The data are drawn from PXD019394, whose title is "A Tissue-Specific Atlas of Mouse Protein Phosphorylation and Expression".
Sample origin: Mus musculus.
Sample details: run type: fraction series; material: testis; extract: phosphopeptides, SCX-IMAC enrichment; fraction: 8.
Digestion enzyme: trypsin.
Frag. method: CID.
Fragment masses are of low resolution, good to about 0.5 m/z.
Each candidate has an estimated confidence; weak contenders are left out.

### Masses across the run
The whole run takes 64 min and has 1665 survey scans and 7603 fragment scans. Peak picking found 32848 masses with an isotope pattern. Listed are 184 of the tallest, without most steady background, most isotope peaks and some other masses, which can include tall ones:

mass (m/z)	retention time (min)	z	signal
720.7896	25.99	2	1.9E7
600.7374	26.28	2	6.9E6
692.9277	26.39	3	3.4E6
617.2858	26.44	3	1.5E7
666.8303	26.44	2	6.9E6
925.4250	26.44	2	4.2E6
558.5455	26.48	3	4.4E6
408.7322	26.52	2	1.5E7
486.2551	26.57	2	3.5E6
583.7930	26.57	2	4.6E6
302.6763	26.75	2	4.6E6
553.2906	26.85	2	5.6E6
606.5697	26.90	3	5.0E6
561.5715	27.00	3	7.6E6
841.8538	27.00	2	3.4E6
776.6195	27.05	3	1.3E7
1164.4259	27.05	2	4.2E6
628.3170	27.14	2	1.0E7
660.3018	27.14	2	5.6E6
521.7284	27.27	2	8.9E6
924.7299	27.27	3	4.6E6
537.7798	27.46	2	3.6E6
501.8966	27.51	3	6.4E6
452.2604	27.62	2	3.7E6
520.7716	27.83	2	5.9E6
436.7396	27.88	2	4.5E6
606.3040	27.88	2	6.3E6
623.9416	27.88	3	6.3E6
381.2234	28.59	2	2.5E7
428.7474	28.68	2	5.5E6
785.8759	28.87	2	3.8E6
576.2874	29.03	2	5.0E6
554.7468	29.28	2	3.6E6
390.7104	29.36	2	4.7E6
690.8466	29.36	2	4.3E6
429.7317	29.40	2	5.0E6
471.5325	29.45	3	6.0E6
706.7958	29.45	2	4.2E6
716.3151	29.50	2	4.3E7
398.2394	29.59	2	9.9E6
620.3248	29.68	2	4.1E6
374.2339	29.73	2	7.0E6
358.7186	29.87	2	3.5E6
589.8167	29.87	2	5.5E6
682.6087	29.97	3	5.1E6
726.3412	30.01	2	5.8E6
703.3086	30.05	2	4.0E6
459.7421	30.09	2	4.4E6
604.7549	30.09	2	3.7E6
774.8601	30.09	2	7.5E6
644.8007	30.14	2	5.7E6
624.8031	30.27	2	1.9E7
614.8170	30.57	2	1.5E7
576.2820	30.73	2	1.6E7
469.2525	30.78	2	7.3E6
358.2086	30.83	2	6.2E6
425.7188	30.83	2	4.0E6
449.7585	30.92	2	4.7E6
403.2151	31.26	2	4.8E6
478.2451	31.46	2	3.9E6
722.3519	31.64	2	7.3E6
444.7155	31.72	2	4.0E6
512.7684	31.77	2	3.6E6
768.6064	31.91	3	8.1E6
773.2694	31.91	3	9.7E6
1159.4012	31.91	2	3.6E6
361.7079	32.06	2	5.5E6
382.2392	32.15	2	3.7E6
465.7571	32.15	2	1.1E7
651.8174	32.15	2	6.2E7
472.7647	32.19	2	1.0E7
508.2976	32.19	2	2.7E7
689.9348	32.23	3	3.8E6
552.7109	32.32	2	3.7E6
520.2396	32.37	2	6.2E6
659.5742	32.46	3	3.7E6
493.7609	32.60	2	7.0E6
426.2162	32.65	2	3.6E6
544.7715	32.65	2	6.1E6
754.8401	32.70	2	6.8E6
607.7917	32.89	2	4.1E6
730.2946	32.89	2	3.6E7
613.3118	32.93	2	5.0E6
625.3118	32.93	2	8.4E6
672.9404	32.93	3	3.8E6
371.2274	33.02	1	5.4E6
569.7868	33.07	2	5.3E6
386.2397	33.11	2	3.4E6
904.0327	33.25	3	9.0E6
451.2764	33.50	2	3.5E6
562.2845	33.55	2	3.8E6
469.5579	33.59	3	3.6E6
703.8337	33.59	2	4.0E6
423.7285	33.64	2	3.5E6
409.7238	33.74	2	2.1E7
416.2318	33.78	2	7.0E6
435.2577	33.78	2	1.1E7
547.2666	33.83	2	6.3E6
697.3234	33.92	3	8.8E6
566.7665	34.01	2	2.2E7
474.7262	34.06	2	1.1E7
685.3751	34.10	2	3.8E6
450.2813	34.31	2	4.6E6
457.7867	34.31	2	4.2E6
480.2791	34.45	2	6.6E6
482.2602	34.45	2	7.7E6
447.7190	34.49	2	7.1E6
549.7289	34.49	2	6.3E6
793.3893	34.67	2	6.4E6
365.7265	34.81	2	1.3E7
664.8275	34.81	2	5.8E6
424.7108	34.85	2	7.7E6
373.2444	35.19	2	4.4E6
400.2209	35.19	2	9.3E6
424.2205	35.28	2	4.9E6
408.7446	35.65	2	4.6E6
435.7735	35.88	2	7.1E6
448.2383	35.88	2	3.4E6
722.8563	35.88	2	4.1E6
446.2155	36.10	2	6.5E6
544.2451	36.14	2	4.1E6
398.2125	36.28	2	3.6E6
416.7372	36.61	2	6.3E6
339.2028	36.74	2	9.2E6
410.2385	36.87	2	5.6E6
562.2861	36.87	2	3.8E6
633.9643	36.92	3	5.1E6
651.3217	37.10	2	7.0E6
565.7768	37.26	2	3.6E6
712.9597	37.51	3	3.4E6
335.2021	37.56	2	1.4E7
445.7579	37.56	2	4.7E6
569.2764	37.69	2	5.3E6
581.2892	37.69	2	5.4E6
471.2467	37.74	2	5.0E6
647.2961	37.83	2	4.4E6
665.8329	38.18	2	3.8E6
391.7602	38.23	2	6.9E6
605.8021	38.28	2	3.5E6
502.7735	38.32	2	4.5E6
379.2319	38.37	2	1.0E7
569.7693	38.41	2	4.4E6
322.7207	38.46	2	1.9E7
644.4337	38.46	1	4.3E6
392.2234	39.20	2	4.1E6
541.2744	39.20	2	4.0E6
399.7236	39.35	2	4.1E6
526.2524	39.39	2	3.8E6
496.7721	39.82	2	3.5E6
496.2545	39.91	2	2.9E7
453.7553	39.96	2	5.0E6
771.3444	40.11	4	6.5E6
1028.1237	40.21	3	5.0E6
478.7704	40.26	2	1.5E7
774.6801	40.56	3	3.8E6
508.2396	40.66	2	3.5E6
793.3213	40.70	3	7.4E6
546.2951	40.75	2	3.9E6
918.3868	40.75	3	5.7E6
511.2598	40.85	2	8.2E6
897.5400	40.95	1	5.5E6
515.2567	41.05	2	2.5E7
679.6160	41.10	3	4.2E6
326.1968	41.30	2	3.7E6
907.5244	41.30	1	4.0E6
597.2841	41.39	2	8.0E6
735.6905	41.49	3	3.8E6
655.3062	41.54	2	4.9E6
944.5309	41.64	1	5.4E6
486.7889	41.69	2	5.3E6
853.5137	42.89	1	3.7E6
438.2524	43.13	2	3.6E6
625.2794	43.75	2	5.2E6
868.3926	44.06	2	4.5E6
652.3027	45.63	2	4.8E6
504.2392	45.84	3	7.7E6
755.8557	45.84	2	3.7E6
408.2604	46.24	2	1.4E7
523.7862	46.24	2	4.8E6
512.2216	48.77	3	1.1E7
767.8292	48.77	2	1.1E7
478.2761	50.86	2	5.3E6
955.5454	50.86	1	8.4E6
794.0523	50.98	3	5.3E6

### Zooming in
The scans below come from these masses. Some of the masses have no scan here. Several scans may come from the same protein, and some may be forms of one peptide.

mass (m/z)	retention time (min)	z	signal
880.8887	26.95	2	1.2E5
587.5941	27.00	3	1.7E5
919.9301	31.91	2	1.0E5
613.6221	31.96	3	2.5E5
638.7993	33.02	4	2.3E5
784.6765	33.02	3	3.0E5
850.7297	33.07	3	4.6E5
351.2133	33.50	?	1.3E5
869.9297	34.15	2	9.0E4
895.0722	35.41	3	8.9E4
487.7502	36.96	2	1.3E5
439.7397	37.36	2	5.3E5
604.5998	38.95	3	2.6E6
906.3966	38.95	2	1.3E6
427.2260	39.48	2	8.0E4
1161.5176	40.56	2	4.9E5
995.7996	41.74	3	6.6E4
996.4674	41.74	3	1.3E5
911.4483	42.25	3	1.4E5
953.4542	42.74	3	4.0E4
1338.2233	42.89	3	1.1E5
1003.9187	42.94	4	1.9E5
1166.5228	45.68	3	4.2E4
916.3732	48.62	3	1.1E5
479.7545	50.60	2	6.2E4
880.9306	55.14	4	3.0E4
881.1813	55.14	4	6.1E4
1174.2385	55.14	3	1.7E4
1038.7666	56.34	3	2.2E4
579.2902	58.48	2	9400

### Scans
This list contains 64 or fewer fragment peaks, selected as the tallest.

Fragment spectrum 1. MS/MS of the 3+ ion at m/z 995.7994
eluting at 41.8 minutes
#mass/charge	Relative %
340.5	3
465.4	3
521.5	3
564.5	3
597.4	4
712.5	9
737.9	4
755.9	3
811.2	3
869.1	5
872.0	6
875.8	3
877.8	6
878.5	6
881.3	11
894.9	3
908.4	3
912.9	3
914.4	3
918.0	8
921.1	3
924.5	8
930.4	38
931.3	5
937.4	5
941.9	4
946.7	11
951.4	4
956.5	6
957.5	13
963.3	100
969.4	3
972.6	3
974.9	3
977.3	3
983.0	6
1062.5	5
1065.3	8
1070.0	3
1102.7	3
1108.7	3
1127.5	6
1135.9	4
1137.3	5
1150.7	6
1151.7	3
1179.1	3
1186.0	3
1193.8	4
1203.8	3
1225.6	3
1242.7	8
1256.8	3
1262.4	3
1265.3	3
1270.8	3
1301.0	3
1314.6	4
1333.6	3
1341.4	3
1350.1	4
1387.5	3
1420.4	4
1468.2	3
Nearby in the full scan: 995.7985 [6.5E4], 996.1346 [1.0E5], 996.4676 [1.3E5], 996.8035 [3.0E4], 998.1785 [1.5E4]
What each peak is:
y13²⁺ 712.5
y14²⁺ 755.9
b18-H3PO4²⁺ 881.3
b10-H3PO4 908.4
b18²⁺ 930.4
prec-H3PO4³⁺ 963.3
y19-H2O²⁺ 1065.3
y20²⁺ 1102.7
y10 1127.5
b23-H3PO4²⁺ 1150.7
y21²⁺ 1186.0
y22-H3PO4²⁺ 1193.8
y22²⁺ 1242.7
b25-H3PO4²⁺ 1265.3
y25²⁺ 1350.1
b27²⁺ 1420.4
What it could be:
#1 TGQAGSLS(ph)GS(ph)PKPFSPQAPTPIMTKPDK: 0.80
#2 TGQAGSLSGS(ph)PKPFS(ph)PQAPTPIMTKPDK: 0.10
#3 TGQAGSLS(ph)GSPKPFS(ph)PQAPTPIMTKPDK: 0.05
Too few site-determining ions to place the modification firmly.
From: Protein kinase C binding protein 1 (Zmynd8, Q80Y82)

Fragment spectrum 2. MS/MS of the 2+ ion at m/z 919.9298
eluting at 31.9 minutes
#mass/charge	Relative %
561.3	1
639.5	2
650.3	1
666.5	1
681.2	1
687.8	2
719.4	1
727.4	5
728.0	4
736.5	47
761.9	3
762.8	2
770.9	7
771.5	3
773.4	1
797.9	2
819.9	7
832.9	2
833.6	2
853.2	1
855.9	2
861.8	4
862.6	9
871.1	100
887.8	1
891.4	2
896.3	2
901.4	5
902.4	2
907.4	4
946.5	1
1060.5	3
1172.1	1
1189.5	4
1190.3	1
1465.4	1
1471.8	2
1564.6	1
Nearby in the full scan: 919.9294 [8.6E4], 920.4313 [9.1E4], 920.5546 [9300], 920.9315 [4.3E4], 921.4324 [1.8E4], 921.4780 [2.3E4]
What each peak is:
y6 719.4
y13-H2O²⁺ 727.4
y13²⁺ 736.5
y14-H3PO4²⁺ 770.9
y14²⁺ 819.9
y7 833.6
prec-H3PO4²⁺ 871.1
y9 1060.5
y13 1471.8
What it could be:
#1 SLS(ph)PGKENINSQEVEK: 0.98
From: Pinin (Pnn, O35691)

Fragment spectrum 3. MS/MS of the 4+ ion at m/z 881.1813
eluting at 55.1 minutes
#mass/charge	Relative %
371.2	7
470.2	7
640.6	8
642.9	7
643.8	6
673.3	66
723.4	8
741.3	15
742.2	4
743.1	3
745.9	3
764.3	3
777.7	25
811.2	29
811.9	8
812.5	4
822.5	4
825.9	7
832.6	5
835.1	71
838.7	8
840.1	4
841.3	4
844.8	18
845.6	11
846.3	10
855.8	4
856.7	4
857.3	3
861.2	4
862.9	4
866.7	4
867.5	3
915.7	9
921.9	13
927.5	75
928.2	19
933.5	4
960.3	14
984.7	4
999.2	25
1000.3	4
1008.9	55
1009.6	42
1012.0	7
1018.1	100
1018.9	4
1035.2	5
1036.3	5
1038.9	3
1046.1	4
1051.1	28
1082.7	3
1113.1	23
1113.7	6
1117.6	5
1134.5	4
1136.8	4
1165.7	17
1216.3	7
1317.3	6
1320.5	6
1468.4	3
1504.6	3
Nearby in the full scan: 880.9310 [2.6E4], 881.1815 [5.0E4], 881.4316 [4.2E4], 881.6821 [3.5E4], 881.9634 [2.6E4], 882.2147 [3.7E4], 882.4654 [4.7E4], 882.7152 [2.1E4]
What each peak is:
b3 371.2
b4 470.2
y17³⁺ 673.3
b7-H2O 723.4
b7 741.3
b7+i 742.2
y20³⁺ or y13²⁺ 777.7
y21³⁺ 811.2
y22³⁺ 844.8
y24³⁺ 927.5
b17²⁺ 928.2
y17-H3PO4²⁺ or y16²⁺ 960.3
b18²⁺ 984.7
y26³⁺ 999.2
y17²⁺ 1008.9
y27³⁺ 1018.1
b19²⁺ 1035.2
y28³⁺ 1051.1
y29³⁺ 1113.1
y20²⁺ 1165.7
y21²⁺ 1216.3
b14 1504.6
What it could be:
#1 LAWVGDVFTTTPTDPRPLTS(ph)PLRQAADEEEK with an M+1 precursor: 0.55
#2 LAWVGDVFTTTPTDPRPLTS(ph)PLRQ(deam)AADEEEK: 0.40
The extra dalton could be deamidation or an isotope peak.
From: Protein PRRC2A (Prrc2a, Q7TSC1)

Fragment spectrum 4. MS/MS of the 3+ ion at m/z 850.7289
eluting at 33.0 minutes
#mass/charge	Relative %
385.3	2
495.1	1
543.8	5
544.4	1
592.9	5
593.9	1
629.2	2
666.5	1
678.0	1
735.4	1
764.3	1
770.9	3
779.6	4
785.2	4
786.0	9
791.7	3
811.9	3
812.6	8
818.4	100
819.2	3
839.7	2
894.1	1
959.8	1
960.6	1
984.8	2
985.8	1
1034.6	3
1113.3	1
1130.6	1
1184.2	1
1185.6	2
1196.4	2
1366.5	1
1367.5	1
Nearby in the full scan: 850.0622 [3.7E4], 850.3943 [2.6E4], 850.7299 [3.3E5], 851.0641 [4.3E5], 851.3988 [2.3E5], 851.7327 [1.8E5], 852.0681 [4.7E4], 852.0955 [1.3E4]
What each peak is:
y9-H3PO4²⁺ 543.8
y9²⁺ 592.9
b7 785.2
prec-H3PO4³⁺ 818.4
b19-H3PO4²⁺ 1034.6
b11 1196.4
What it could be:
#1 VQEQGDQKAPDAVPS(ph)RPTT(ph)PLR: 0.80
#2 VQEQGDQKAPDAVPS(ph)RPT(ph)TPLR: 0.15
Too few site-determining ions to place the modification firmly.
From: PAS domain containing repressor 1 (Pasd1, J9JI72)

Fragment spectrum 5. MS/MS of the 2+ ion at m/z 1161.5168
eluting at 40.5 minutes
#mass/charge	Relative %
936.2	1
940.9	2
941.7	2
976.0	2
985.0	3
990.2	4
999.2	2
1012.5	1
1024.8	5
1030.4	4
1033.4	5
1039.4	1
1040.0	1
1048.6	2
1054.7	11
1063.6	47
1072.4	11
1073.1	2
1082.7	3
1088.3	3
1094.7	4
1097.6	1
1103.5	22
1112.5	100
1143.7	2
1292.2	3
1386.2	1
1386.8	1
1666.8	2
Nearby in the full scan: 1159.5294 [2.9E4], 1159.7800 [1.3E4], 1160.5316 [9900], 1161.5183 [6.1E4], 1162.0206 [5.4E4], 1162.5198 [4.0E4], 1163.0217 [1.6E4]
What each peak is:
y16-H2O²⁺ 990.2
y8 1030.4
y17-H3PO4²⁺ 1033.4
y17²⁺ 1082.7
prec-H3PO4²⁺ 1112.5
b11 1292.2
What it could be:
#1 SAS(ph)QSS(ph)LDKLDQELKEQQK: 0.30
#2 SAS(ph)QS(ph)SLDKLDQELKEQQK: 0.30
#3 SASQS(ph)S(ph)LDKLDQELKEQQK: 0.15
Too few site-determining ions to place the modification firmly.
From: C-Jun-amino-terminal kinase-interacting protein 4 (Spag9, Q58A65), if the peptide is right

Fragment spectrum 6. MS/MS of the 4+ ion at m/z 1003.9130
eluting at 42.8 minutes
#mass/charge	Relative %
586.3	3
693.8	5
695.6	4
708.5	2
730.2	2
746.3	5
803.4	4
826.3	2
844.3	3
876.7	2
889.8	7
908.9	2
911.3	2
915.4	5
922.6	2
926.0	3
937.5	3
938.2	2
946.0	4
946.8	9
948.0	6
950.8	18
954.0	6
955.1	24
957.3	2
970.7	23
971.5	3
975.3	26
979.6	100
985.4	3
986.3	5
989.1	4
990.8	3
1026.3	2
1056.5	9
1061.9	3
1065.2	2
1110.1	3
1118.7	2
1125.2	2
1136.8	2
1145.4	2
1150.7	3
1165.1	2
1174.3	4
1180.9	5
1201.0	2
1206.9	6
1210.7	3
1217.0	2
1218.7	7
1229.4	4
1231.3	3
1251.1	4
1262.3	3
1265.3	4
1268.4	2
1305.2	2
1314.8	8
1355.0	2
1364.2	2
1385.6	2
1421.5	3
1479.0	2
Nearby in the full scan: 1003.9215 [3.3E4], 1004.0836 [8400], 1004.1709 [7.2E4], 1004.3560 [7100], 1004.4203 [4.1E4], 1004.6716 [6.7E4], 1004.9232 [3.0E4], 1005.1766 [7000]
What each peak is:
y17²⁺ 946.8
prec-H3PO4⁴⁺ 979.6
b10 1056.5
y21-H3PO4²⁺ 1125.2
y25²⁺ 1421.5
y26²⁺ 1479.0
What it could be:
#1 LPSSTDKEVVDTLS(ph)NGS(ph)ETDGDDTPRDISDMTPDSR: 0.65
#2 LPSSTDKEVVDT(ph)LSNGS(ph)ETDGDDTPRDISDMTPDSR: 0.10
#3 LPSSTDKEVVDTLS(ph)NGSET(ph)DGDDTPRDISDMTPDSR: 0.10
Too few site-determining ions to place the modification firmly.
From: Trafficking protein particle complex subunit 12 (Trappc12, Q8K2L8), if the peptide is right

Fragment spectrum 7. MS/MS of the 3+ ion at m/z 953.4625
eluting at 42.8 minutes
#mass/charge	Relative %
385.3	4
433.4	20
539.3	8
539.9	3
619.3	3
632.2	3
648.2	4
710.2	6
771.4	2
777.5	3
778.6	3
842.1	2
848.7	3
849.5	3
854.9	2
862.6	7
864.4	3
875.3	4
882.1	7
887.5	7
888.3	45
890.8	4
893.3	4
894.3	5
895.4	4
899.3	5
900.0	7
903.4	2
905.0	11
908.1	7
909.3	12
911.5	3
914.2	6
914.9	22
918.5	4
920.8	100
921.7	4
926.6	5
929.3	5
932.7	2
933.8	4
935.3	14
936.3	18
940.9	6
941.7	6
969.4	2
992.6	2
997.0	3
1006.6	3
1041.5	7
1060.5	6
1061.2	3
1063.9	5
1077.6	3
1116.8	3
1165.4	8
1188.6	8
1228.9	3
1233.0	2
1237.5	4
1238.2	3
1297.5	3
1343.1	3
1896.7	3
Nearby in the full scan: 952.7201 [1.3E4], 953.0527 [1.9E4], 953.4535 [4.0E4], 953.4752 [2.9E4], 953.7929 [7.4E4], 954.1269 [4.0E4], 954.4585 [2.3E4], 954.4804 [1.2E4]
What each peak is:
y3 385.3
y7²⁺ 433.4
y9²⁺ 539.3
b7 777.5
y14²⁺ 864.4
y15²⁺ 900.0
y24-NH3³⁺ or y24-H2O³⁺ 914.9
prec-H3PO4³⁺ 920.8
y18-H3PO4²⁺ 992.6
y18²⁺ 1041.5
y9 1077.6
y20-H2O²⁺ or y20-NH3²⁺ 1165.4
What it could be:
#1 VVLSLQHAPDATS(ph)NST(ph)PDPQRVPLR: 0.30
#2 VVLSLQHAPDATSNS(ph)T(ph)PDPQRVPLR: 0.20
#3 VVLSLQHAPDATS(ph)NS(ph)TPDPQRVPLR: 0.15
#4 VVLSLQHAPDAT(ph)SNST(ph)PDPQRVPLR: 0.15
Too few site-determining ions to place the modification firmly.
From: Nuclear pore complex protein Nup98-Nup96 (Nup98, Q6PFD9), if the peptide is right

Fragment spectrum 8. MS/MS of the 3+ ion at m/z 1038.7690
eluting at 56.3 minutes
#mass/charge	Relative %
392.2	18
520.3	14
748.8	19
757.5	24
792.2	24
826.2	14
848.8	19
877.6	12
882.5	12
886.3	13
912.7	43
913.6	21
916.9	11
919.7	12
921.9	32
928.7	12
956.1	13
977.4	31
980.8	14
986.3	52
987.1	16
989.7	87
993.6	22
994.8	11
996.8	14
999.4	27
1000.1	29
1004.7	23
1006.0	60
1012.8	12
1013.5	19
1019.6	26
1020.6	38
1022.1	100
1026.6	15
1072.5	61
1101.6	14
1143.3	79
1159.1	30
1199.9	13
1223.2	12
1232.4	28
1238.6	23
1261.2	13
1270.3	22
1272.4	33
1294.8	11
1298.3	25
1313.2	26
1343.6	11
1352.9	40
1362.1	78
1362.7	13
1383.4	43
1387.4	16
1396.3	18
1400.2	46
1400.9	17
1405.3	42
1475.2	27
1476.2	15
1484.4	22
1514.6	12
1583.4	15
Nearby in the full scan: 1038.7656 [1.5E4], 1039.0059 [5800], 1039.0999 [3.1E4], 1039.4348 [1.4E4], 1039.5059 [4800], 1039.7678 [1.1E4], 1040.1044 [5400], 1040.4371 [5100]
What each peak is:
y4 392.2
y5 520.3
y14²⁺ 757.5
b17²⁺ 886.3
y8 or b18-H2O²⁺ 912.7
b18²⁺ 921.9
b19-H2O²⁺ or b10-NH3 977.4
b19²⁺ 986.3
y18²⁺ 996.8
prec-H3PO4³⁺ 1006.0
b20-H2O²⁺ 1012.8
b20²⁺ 1022.1
y9 1072.5
y10 1143.3
b22²⁺ 1159.1
b23²⁺ 1232.4
y11 1272.4
b24²⁺ 1298.3
b25-H3PO4²⁺ 1313.2
y24²⁺ or y12 1343.6
b25-H2O²⁺ 1352.9
b25²⁺ 1362.1
y26²⁺ 1400.9
b26²⁺ 1405.3
b28²⁺ 1484.4
b14 1514.6
What it could be:
#1 RGTGGDS(ph)GPEEDYLSLGAEAC(cam)NFMQSSAK: 0.60
#2 RGT(ph)GGDSGPEEDYLSLGAEAC(cam)NFMQSSAK: 0.25
#3 RGTGGDSGPEEDY(ph)LSLGAEAC(cam)NFMQSSAK: 0.10
#4 RGTGGDSGPEEDYLS(ph)LGAEAC(cam)NFMQSSAK: 0.05
Too few site-determining ions to place the modification firmly.
From: Synaptopodin-2 (Synpo2, Q91YE8)

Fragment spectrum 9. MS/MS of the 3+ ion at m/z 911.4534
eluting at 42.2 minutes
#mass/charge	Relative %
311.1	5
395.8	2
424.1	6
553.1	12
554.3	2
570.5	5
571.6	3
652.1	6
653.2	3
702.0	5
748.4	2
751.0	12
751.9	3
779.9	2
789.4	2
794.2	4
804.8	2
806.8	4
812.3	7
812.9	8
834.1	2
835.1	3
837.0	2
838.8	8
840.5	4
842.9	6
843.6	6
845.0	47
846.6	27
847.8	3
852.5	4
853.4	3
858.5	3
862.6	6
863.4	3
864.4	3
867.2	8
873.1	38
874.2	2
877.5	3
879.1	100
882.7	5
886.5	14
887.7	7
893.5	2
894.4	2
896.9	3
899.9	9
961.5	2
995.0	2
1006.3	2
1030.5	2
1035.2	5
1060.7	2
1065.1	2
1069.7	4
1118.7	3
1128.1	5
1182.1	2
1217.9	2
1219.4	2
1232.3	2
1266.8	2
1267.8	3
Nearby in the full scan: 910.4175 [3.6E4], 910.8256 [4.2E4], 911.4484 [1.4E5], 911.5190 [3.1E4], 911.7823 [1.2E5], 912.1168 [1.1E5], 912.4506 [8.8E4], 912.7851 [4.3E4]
What each peak is:
y13-H3PO4²⁺ 702.0
b15-H3PO4²⁺ 748.4
y13²⁺ 751.0
y15²⁺ 842.9
y23³⁺ 845.0
prec-H3PO4³⁺ 879.1
y16²⁺ 886.5
b9 961.5
b10-H2O 1030.5
y19²⁺ 1035.2
y20-H3PO4²⁺ 1069.7
y20²⁺ 1118.7
What it could be:
#1 LSPAKS(ph)PSLSPSPPS(ph)PIEKTPLGER: 0.50
#2 LSPAKS(ph)PSLSPSPPSPIEKT(ph)PLGER: 0.25
Too few site-determining ions to place the modification firmly.
From: Microtubule-associated protein 1B (Map1b, P14873), if the peptide is right

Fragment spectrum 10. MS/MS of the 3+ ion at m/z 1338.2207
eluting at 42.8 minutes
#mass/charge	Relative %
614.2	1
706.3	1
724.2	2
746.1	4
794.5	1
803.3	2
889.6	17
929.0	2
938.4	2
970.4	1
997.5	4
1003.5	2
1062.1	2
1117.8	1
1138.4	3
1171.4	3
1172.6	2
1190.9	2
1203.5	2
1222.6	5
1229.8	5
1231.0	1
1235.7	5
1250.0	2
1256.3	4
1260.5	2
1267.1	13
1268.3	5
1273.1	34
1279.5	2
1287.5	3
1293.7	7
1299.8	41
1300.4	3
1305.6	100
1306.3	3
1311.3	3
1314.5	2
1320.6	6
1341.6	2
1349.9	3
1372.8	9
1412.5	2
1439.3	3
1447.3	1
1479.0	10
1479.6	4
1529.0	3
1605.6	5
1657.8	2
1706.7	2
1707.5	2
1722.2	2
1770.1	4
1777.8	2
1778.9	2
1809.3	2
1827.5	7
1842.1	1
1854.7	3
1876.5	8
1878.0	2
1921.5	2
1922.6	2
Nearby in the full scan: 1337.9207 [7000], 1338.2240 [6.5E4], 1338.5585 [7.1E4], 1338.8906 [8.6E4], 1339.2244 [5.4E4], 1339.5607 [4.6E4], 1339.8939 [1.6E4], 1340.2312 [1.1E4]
What each peak is:
y13²⁺ 746.1
y16²⁺ 889.6
y18²⁺ 997.5
y19²⁺ 1062.1
b11 1171.4
prec-H3PO4³⁺ 1305.6
y25-H3PO4²⁺ 1372.8
b26²⁺ 1439.3
y26²⁺ 1479.0
y14 1605.6
b34-H3PO4²⁺ 1827.5
b34²⁺ 1876.5
What it could be:
#1 LPSSTDKEVVDTLS(ph)NGS(ph)ETDGDDTPRDISDMTPDSR: 0.60
#2 LPSSTDKEVVDT(ph)LS(ph)NGSETDGDDTPRDISDMTPDSR: 0.10
#3 LPSSTDKEVVDT(ph)LSNGS(ph)ETDGDDTPRDISDMTPDSR: 0.10
Too few site-determining ions to place the modification firmly.
From: Trafficking protein particle complex subunit 12 (Trappc12, Q8K2L8)

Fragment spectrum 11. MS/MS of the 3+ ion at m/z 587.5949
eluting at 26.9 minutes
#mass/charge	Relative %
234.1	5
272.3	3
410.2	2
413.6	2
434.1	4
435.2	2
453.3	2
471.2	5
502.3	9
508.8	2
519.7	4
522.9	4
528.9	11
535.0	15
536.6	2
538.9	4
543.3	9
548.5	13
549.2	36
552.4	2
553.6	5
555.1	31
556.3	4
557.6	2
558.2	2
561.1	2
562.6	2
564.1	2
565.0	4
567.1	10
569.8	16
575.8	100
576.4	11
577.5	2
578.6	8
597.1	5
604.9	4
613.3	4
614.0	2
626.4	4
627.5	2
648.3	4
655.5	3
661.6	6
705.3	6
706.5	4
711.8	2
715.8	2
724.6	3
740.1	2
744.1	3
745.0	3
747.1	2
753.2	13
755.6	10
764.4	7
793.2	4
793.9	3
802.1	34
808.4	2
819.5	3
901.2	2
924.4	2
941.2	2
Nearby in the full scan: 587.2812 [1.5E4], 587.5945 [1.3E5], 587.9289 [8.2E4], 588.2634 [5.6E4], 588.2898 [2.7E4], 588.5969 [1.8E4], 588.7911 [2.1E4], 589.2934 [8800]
What each peak is:
y2 234.1
y4 434.1
y16-H3PO4³⁺ 502.3
b11²⁺ 528.9
y5 or y16³⁺ 535.0
b12-H2O²⁺ or b12-NH3²⁺ 548.5
prec-H3PO4³⁺ 555.1
b7-H3PO4 558.2
b13-H3PO4²⁺ 565.0
y6 648.3
y7 705.3
y16-H3PO4²⁺ 753.2
b16-H2O²⁺ or b16-NH3²⁺ 755.6
y16²⁺ 802.1
What it could be:
#1 GTGGS(ph)ESSKANGLTAESK: 0.85
#2 GTGGSESS(ph)KANGLTAESK: 0.05
Too few site-determining ions to place the modification firmly.
From: SUN domain-containing protein 2 (Sun2, Q8BJS4)

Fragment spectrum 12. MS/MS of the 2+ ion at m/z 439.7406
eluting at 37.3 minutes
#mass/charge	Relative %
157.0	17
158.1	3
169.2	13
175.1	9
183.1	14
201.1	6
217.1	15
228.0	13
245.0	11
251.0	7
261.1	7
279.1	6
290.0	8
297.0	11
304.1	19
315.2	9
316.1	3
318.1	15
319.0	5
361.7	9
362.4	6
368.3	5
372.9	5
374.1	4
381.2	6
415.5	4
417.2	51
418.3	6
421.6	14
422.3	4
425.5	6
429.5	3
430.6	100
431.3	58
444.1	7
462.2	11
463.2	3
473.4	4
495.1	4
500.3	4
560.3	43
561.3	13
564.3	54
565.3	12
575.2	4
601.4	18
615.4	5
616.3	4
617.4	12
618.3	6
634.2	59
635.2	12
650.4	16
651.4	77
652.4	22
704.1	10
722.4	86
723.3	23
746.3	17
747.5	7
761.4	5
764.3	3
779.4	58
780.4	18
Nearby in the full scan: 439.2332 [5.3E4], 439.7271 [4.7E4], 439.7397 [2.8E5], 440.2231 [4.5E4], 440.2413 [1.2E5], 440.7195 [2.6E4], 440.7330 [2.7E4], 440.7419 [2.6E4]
What each peak is:
y1 175.1
b2 261.1
b3 318.1
prec-H2O²⁺ 430.6
b5 560.3
y5 561.3
b6 617.4
What it could be:
#1 IFGLEGSR: 0.85
From: Integrin, alpha 10 (Itga10, E9Q6R1)

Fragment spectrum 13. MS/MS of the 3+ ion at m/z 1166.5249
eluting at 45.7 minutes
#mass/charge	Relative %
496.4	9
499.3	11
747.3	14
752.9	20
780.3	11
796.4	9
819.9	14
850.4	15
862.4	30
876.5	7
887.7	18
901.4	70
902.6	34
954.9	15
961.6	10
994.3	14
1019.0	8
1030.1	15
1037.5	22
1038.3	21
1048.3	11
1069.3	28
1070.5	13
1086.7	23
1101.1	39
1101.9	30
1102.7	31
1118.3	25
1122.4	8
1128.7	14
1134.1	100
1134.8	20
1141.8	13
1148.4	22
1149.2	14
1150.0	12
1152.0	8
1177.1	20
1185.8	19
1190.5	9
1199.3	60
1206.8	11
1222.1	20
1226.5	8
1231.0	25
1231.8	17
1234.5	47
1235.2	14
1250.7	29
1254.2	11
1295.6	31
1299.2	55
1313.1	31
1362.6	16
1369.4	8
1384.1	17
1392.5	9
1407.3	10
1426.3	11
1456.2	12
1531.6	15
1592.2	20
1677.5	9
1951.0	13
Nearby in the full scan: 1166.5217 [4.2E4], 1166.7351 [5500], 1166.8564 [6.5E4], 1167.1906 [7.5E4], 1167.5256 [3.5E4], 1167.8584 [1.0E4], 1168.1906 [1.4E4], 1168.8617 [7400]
What each peak is:
y7 747.3
y17²⁺ 862.4
b18²⁺ 887.7
y9 901.4
y9+i 902.6
y19²⁺ 954.9
b10 1037.5
prec-H3PO4³⁺ 1134.1
b25-H3PO4²⁺ 1185.8
b24²⁺ 1199.3
y25-H2O²⁺ 1222.1
b25-NH3²⁺ 1226.5
y25²⁺ 1231.0
b25²⁺ 1234.5
y26²⁺ 1295.6
b26²⁺ 1299.2
What it could be:
#1 (pyro)-QGHPSTGEMEPATGVQLAGS(ph)GELVAEPGPSSTEAR: 0.75
#2 (pyro)-QGHPSTGEMEPAT(ph)GVQLAGSGELVAEPGPSSTEAR: 0.10
Too few site-determining ions to place the modification firmly.
From: Scm polycomb group protein like 2 (Scml2, B1AVB2)

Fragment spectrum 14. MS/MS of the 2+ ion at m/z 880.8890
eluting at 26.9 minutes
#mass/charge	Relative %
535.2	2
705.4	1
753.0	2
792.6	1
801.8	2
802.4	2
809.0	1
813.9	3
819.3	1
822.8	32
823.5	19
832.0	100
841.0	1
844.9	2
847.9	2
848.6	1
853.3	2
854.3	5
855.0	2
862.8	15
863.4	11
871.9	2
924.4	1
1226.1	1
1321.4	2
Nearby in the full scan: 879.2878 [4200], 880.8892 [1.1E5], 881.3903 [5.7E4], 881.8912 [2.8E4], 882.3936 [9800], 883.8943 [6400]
What each peak is:
prec-H3PO4²⁺ 832.0
b9-NH3 854.3
prec-H2O²⁺ 871.9
What it could be:
#1 GTGGS(ph)ESSKANGLTAESK: 0.35
#2 GTGGSESS(ph)KANGLTAESK: 0.30
#3 GTGGSES(ph)SKANGLTAESK: 0.25
Too few site-determining ions to place the modification firmly.
From: SUN domain-containing protein 2 (Sun2, Q8BJS4)

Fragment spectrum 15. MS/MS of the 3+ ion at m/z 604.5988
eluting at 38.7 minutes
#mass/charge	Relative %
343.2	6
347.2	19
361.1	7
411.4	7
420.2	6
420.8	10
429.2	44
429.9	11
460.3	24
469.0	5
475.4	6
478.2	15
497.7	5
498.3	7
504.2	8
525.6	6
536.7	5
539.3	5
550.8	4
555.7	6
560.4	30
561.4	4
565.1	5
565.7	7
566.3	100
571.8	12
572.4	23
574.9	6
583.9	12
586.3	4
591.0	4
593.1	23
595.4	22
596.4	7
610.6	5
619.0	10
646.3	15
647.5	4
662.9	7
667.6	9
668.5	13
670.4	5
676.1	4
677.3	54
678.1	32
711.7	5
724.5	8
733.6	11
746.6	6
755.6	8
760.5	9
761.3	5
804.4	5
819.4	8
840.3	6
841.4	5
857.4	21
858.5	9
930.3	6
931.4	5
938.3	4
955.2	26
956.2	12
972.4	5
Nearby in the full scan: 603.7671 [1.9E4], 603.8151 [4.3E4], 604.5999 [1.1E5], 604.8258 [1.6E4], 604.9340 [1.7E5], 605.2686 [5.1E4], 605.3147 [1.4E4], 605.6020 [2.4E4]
What each peak is:
y3 347.2
b4-H3PO4 361.1
b7²⁺ 420.8
y7²⁺ or b8-H3PO4²⁺ 429.2
y4 460.3
b10²⁺ 583.9
b6-H3PO4 586.3
y5 646.3
y5+i 647.5
y11-H2O²⁺ or b11-NH3²⁺ 668.5
b12²⁺ 733.6
y13-H3PO4²⁺ 755.6
y6 760.5
y6+i 761.3
y13²⁺ 804.4
b14²⁺ 819.4
b7 840.3
y7 857.4
y7+i 858.5
y8 972.4
What it could be:
#1 FGSS(ph)PQRDPNWIGDR: 0.85
#2 FGS(ph)SPQRDPNWIGDR: 0.15
Too few site-determining ions to place the modification firmly.
From: Protein CASC3 (Casc3, Q8K3W3)

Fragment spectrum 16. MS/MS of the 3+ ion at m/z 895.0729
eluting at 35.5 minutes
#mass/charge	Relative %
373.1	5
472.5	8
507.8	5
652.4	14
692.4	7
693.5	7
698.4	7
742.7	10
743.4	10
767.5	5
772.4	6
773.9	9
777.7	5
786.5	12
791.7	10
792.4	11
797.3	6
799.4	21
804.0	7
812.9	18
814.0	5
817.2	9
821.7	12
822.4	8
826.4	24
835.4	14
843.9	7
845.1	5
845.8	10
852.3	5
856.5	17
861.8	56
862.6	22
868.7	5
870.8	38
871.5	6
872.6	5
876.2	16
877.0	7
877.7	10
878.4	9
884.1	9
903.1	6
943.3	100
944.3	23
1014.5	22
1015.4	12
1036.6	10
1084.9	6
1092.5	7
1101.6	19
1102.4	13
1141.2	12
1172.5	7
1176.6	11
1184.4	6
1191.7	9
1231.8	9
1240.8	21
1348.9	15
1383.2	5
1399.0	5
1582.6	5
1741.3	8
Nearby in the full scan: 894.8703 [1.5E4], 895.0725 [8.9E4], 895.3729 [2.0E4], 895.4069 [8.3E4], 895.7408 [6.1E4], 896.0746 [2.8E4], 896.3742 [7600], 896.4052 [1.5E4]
What each peak is:
y9²⁺ 472.5
y10²⁺ 507.8
b6 698.4
b14-H3PO4²⁺ 742.7
b15-H3PO4²⁺ 786.5
b14²⁺ 791.7
b8-H3PO4 799.4
b16-H3PO4²⁺ 821.7
b15-H2O²⁺ 826.4
b15²⁺ 835.4
y16²⁺ 845.8
b16²⁺ 870.8
y9 943.3
y9+i 944.3
y10 1014.5
y10+i 1015.4
y11 1101.6
y11+i 1102.4
b21²⁺ 1141.2
y12 1172.5
b22²⁺ 1176.6
b23-H3PO4²⁺ 1191.7
b23-H2O²⁺ 1231.8
b23²⁺ 1240.8
b14 1582.6
What it could be:
#1 RIS(ph)SSSAQPC(cam)VEEASAPQDSLAQGK: 0.30
#2 RISS(ph)SSAQPC(cam)VEEASAPQDSLAQGK: 0.25
#3 RISSS(ph)SAQPC(cam)VEEASAPQDSLAQGK: 0.20
#4 RISSSS(ph)AQPC(cam)VEEASAPQDSLAQGK: 0.20
Too few site-determining ions to place the modification firmly.
From: Probable helicase with zinc finger domain (Helz, Q6DFV5)

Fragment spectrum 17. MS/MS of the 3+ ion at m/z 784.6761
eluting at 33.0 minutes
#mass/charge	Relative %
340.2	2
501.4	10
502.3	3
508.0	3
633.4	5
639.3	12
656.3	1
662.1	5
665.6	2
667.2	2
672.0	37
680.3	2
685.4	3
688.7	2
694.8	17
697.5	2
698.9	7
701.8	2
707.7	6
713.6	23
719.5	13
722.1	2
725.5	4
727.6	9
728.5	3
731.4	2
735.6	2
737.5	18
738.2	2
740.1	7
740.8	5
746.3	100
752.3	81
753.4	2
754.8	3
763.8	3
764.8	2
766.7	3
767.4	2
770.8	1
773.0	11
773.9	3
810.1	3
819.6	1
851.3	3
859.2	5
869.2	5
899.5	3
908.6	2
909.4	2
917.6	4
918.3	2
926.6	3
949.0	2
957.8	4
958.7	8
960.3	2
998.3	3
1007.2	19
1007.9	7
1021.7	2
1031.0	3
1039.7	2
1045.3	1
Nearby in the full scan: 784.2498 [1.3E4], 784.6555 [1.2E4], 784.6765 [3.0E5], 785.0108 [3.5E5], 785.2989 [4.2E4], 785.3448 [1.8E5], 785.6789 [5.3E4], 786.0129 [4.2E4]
What each peak is:
b3 340.2
y4 501.4
y4+i 502.3
y18³⁺ 672.0
y19-H3PO4³⁺ 694.8
y12²⁺ 698.9
y13²⁺ or y19³⁺ 727.6
prec-H3PO4³⁺ 752.3
y17²⁺ 958.7
y18²⁺ 1007.2
What it could be:
#1 ATS(ph)PPHLDGTS(ph)NPESTVPEKK: 0.45
#2 ATS(ph)PPHLDGTSNPES(ph)TVPEKK: 0.15
#3 ATS(ph)PPHLDGT(ph)SNPESTVPEKK: 0.15
#4 AT(ph)SPPHLDGTS(ph)NPESTVPEKK: 0.10
Too few site-determining ions to place the modification firmly.
From: Protein PML (Pml, Q60953)

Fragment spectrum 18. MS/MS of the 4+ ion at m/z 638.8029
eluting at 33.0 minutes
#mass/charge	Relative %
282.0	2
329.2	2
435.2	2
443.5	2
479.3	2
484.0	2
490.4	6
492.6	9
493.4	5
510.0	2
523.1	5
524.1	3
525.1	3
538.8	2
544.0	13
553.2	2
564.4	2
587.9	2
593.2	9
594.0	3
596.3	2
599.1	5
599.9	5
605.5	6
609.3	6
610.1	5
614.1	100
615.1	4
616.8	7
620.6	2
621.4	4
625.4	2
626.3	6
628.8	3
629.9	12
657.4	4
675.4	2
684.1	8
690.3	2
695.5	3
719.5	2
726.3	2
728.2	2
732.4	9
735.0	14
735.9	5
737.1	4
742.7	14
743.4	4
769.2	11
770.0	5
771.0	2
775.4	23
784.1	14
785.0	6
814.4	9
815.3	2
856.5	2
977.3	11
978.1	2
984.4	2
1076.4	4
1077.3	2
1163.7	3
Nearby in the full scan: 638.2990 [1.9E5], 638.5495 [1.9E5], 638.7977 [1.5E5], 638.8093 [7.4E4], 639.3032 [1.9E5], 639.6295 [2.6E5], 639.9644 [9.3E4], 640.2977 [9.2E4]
What each peak is:
b9²⁺ 492.6
y9-H3PO4²⁺ 544.0
y10-H3PO4²⁺ or y9²⁺ 593.2
prec-H3PO4⁴⁺ 614.1
b18-H3PO4³⁺ 629.9
b6 657.4
b14²⁺ or y19³⁺ 732.4
y13-H3PO4²⁺ or y12²⁺ 735.0
y20-H3PO4³⁺ 742.7
y20-H2O³⁺ 769.2
y13²⁺ 784.1
What it could be:
#1 VQEQGDQKAPDAVPS(ph)RPTT(ph)PLR with an M+2 precursor: 0.20
#2 VQEQGDQKAPDAVPSRPT(ph)T(ph)PLR with an M+2 precursor: 0.10
Too few site-determining ions to place the modification firmly.
From: PAS domain containing repressor 1 (Pasd1, J9JI72), if the peptide is right

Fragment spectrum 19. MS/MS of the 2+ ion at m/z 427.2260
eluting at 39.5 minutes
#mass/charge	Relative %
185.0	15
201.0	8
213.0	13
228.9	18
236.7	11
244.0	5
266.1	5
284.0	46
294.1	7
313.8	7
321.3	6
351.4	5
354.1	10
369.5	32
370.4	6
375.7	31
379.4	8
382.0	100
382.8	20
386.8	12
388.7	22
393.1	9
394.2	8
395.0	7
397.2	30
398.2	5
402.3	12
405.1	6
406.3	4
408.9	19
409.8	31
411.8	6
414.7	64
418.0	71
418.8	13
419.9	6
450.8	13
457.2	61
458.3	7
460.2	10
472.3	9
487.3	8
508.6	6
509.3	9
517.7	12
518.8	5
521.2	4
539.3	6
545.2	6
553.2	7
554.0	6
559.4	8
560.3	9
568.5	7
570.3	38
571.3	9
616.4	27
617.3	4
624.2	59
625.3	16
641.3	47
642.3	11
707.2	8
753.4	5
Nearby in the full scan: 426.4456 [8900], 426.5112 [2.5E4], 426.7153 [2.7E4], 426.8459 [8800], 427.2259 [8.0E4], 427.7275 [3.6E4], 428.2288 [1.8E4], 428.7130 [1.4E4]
What each peak is:
a2 185.0
b2 213.0
y4-H3PO4²⁺ 236.7
b3-H2O 266.1
b3 284.0
b4-H2O 379.4
b4 397.2
b4+i 398.2
prec-H2O²⁺ 418.0
y3 457.2
y3+i 458.3
y4-H3PO4 472.3
y4-NH3 553.2
y4 570.3
y4+i 571.3
y5 641.3
y5+i 642.3
b6 707.2
What it could be:
#1 VLAIET(ph)K: 0.40
From: Gamma-tubulin complex component 2 (Tubgcp2, Q921G8), if the peptide is right

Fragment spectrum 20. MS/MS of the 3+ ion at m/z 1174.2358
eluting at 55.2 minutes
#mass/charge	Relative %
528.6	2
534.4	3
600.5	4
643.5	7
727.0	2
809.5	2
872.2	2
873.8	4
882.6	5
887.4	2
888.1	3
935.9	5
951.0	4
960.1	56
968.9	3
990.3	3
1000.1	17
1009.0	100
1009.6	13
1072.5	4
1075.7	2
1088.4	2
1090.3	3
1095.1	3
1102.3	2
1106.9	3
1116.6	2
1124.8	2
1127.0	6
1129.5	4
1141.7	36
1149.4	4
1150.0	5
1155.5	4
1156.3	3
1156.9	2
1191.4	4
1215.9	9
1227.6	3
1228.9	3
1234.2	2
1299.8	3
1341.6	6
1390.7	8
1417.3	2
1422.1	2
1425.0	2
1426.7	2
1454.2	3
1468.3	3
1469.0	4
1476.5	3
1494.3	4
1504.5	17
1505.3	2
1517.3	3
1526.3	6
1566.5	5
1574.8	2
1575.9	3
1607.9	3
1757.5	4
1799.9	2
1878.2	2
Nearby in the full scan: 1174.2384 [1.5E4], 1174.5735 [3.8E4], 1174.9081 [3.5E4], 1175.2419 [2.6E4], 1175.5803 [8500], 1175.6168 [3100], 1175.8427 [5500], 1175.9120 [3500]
What each peak is:
y4 534.4
y11²⁺ 643.5
y15²⁺ 882.6
y17-H3PO4²⁺ or y16²⁺ 960.1
y17-H2O²⁺ 1000.1
y17²⁺ 1009.0
b10-H2O 1072.5
y9 1075.7
y20-H3PO4²⁺ 1116.6
prec-H3PO4³⁺ 1141.7
y21²⁺ 1215.9
y24-H3PO4²⁺ 1341.6
y24²⁺ 1390.7
b27²⁺ 1494.3
b14 1504.5
y27²⁺ 1526.3
y28²⁺ 1575.9
What it could be:
#1 LAWVGDVFTTTPTDPRPLTS(ph)PLRQAADEEEK: 0.85
From: Protein PRRC2A (Prrc2a, Q7TSC1)

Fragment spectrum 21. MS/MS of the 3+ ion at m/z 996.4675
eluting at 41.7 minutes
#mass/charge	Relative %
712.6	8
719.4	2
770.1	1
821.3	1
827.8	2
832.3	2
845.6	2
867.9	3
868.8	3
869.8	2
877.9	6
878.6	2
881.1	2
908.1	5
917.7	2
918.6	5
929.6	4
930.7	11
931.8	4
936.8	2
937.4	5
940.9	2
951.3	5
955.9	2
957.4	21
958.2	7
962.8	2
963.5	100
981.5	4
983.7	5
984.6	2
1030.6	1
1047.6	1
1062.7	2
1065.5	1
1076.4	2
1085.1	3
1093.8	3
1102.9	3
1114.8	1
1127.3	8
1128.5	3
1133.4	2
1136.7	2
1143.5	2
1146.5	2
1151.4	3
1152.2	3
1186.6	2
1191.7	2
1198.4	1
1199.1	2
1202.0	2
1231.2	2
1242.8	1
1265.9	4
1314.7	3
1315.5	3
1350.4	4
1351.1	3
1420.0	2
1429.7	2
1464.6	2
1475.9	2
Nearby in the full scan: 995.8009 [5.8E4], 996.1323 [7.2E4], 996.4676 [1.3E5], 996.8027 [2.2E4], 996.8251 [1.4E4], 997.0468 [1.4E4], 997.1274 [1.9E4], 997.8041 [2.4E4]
What each peak is:
b17-H3PO4²⁺ 845.6
b18-H3PO4²⁺ 881.1
prec-H3PO4³⁺ 963.5
y18-H3PO4²⁺ 981.5
b22-H3PO4²⁺ 1085.1
y20-H3PO4²⁺ 1093.8
b12 1151.4
y25²⁺ 1350.4
What it could be:
#1 TGQAGSLSGS(ph)PKPFS(ph)PQAPTPIMTKPDK with an M+2 precursor: 0.35
#2 TGQAGSLS(ph)GS(ph)PKPFSPQAPTPIMTKPDK with an M+2 precursor: 0.15
#3 TGQAGSLS(ph)GSPKPFS(ph)PQAPTPIMTKPDK with an M+2 precursor: 0.15
#4 TGQAGS(ph)LSGSPKPFS(ph)PQAPTPIMTKPDK with an M+2 precursor: 0.10
Too few site-determining ions to place the modification firmly.
From: Protein kinase C binding protein 1 (Zmynd8, Q80Y82), if the peptide is right

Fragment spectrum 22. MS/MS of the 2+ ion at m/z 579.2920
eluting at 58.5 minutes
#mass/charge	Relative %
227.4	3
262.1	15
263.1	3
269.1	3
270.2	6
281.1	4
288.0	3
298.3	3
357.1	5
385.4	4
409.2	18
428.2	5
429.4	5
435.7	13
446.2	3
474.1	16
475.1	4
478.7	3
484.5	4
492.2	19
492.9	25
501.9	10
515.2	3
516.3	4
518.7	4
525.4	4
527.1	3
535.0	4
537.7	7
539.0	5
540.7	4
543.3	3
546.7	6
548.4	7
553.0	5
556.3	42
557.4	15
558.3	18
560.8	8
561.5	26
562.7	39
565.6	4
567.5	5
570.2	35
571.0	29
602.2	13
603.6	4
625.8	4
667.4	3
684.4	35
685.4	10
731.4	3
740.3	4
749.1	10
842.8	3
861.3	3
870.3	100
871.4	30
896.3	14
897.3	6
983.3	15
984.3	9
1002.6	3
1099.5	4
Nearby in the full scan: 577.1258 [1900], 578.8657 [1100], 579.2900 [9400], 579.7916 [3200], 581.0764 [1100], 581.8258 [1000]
What each peak is:
y2 262.1
b3 288.0
y3 409.2
y6²⁺ 435.7
b4 474.1
b4+i 475.1
y7²⁺ 492.2
y4 556.3
y4+i 557.4
prec-H2O²⁺ 570.2
b5 602.2
y5 684.4
y5+i 685.4
b6-H2O 731.4
b6 749.1
y6 870.3
y6+i 871.4
b7 896.3
b7+i 897.3
b8 or y7 983.3
What it could be:
#1 SSIWQFFSR: 0.99
From: C-Jun-amino-terminal kinase-interacting protein 4 (Spag9, Q58A65)

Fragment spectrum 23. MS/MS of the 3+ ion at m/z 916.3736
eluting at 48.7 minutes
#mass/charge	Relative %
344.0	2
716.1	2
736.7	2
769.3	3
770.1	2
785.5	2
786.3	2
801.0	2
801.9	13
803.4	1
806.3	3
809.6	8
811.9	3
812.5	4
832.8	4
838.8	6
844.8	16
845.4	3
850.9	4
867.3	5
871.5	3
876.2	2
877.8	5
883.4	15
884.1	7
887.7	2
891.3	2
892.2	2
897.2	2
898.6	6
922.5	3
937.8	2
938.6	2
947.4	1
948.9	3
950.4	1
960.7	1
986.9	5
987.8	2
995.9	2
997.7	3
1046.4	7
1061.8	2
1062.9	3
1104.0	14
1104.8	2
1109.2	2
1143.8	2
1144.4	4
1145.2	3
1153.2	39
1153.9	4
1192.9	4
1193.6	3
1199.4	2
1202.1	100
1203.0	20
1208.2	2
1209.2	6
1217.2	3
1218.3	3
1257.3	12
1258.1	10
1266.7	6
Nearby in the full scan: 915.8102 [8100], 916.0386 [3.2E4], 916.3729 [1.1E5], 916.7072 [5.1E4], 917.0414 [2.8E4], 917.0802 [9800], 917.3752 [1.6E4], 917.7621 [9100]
What each peak is:
b14²⁺ 785.5
y20³⁺ 801.9
y21³⁺ 844.8
b8-H3PO4 867.3
prec-H3PO4³⁺ 883.4
y15²⁺ 891.3
y17²⁺ 1046.4
y18²⁺ 1104.0
y20-H3PO4²⁺ or y19²⁺ 1153.2
y20²⁺ 1202.1
y21-H2O²⁺ 1257.3
y21²⁺ 1266.7
What it could be:
#1 TLEPVDT(ph)EEDSDASDEDS(ph)LHLLR with an M+1 precursor: 0.25
#2 TLEPVDTEEDS(ph)DASDEDS(ph)LHLLR with an M+1 precursor: 0.15
#3 TLEPVDTEEDSDAS(ph)DEDS(ph)LHLLR with an M+1 precursor: 0.15
#4 TLEPVDT(ph)EEDSDAS(ph)DEDSLHLLR with an M+1 precursor: 0.10
Too few site-determining ions to place the modification firmly.
From: Periodic tryptophan protein 2 homolog (Pwp2, Q8BU03), if the peptide is right

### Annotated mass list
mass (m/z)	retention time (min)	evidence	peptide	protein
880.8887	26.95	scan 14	GTGGS(ph)ESSKANGLTAESK (site uncertain)	Sun2
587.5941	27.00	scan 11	GTGGS(ph)ESSKANGLTAESK (site uncertain)	Sun2
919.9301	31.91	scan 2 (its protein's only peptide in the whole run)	SLS(ph)PGKENINSQEVEK	Pnn (rests on one peptide)
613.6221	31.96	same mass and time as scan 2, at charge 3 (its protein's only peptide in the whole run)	SLS(ph)PGKENINSQEVEK	Pnn (rests on one peptide)
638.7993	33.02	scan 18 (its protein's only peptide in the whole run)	VQEQGDQKAPDAVPS(ph)RPTT(ph)PLR with an M+2 precursor (only a guess)	Pasd1, if the peptide is right (rests on one peptide)
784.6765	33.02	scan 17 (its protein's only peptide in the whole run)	ATS(ph)PPHLDGTS(ph)NPESTVPEKK (site uncertain)	Pml (rests on one peptide)
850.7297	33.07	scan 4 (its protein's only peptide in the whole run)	VQEQGDQKAPDAVPS(ph)RPTT(ph)PLR (site uncertain)	Pasd1 (rests on one peptide)
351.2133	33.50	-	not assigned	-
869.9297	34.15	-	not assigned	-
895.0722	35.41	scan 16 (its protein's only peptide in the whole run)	RIS(ph)SSSAQPC(cam)VEEASAPQDSLAQGK (site uncertain)	Helz (rests on one peptide)
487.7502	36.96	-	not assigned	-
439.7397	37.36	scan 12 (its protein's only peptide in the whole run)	IFGLEGSR	Itga10 (rests on one peptide)
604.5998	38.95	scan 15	FGSS(ph)PQRDPNWIGDR (site uncertain)	Casc3
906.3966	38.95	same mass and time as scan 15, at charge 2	FGSS(ph)PQRDPNWIGDR (site uncertain)	Casc3
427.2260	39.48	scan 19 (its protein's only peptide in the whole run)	VLAIET(ph)K (only a guess)	Tubgcp2, if the peptide is right (rests on one peptide)
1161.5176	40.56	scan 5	SAS(ph)QSS(ph)LDKLDQELKEQQK (only a guess)	Spag9, if the peptide is right
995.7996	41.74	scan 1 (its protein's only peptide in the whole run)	TGQAGSLS(ph)GS(ph)PKPFSPQAPTPIMTKPDK (site uncertain)	Zmynd8 (rests on one peptide)
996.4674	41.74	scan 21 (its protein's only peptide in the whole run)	TGQAGSLSGS(ph)PKPFS(ph)PQAPTPIMTKPDK with an M+2 precursor (only a guess)	Zmynd8, if the peptide is right (rests on one peptide)
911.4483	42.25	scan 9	LSPAKS(ph)PSLSPSPPS(ph)PIEKTPLGER (uncertain)	Map1b, if the peptide is right
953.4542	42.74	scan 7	VVLSLQHAPDATS(ph)NST(ph)PDPQRVPLR (only a guess)	Nup98, if the peptide is right
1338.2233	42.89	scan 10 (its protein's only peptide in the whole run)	LPSSTDKEVVDTLS(ph)NGS(ph)ETDGDDTPRDISDMTPDSR (site uncertain)	Trappc12 (rests on one peptide)
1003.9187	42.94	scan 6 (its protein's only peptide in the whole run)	LPSSTDKEVVDTLS(ph)NGS(ph)ETDGDDTPRDISDMTPDSR (uncertain)	Trappc12, if the peptide is right (rests on one peptide)
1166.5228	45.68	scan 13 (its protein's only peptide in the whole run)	(pyro)-QGHPSTGEMEPATGVQLAGS(ph)GELVAEPGPSSTEAR (site uncertain)	Scml2 (rests on one peptide)
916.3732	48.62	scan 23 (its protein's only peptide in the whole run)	TLEPVDT(ph)EEDSDASDEDS(ph)LHLLR with an M+1 precursor (only a guess)	Pwp2, if the peptide is right (rests on one peptide)
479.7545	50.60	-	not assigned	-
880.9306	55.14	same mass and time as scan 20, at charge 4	LAWVGDVFTTTPTDPRPLTS(ph)PLRQAADEEEK	Prrc2a
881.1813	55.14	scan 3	LAWVGDVFTTTPTDPRPLTS(ph)PLRQAADEEEK with an M+1 precursor (uncertain)	Prrc2a
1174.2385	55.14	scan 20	LAWVGDVFTTTPTDPRPLTS(ph)PLRQAADEEEK	Prrc2a
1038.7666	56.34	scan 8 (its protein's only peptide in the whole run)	RGTGGDS(ph)GPEEDYLSLGAEAC(cam)NFMQSSAK (site uncertain)	Synpo2 (rests on one peptide)
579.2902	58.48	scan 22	SSIWQFFSR	Spag9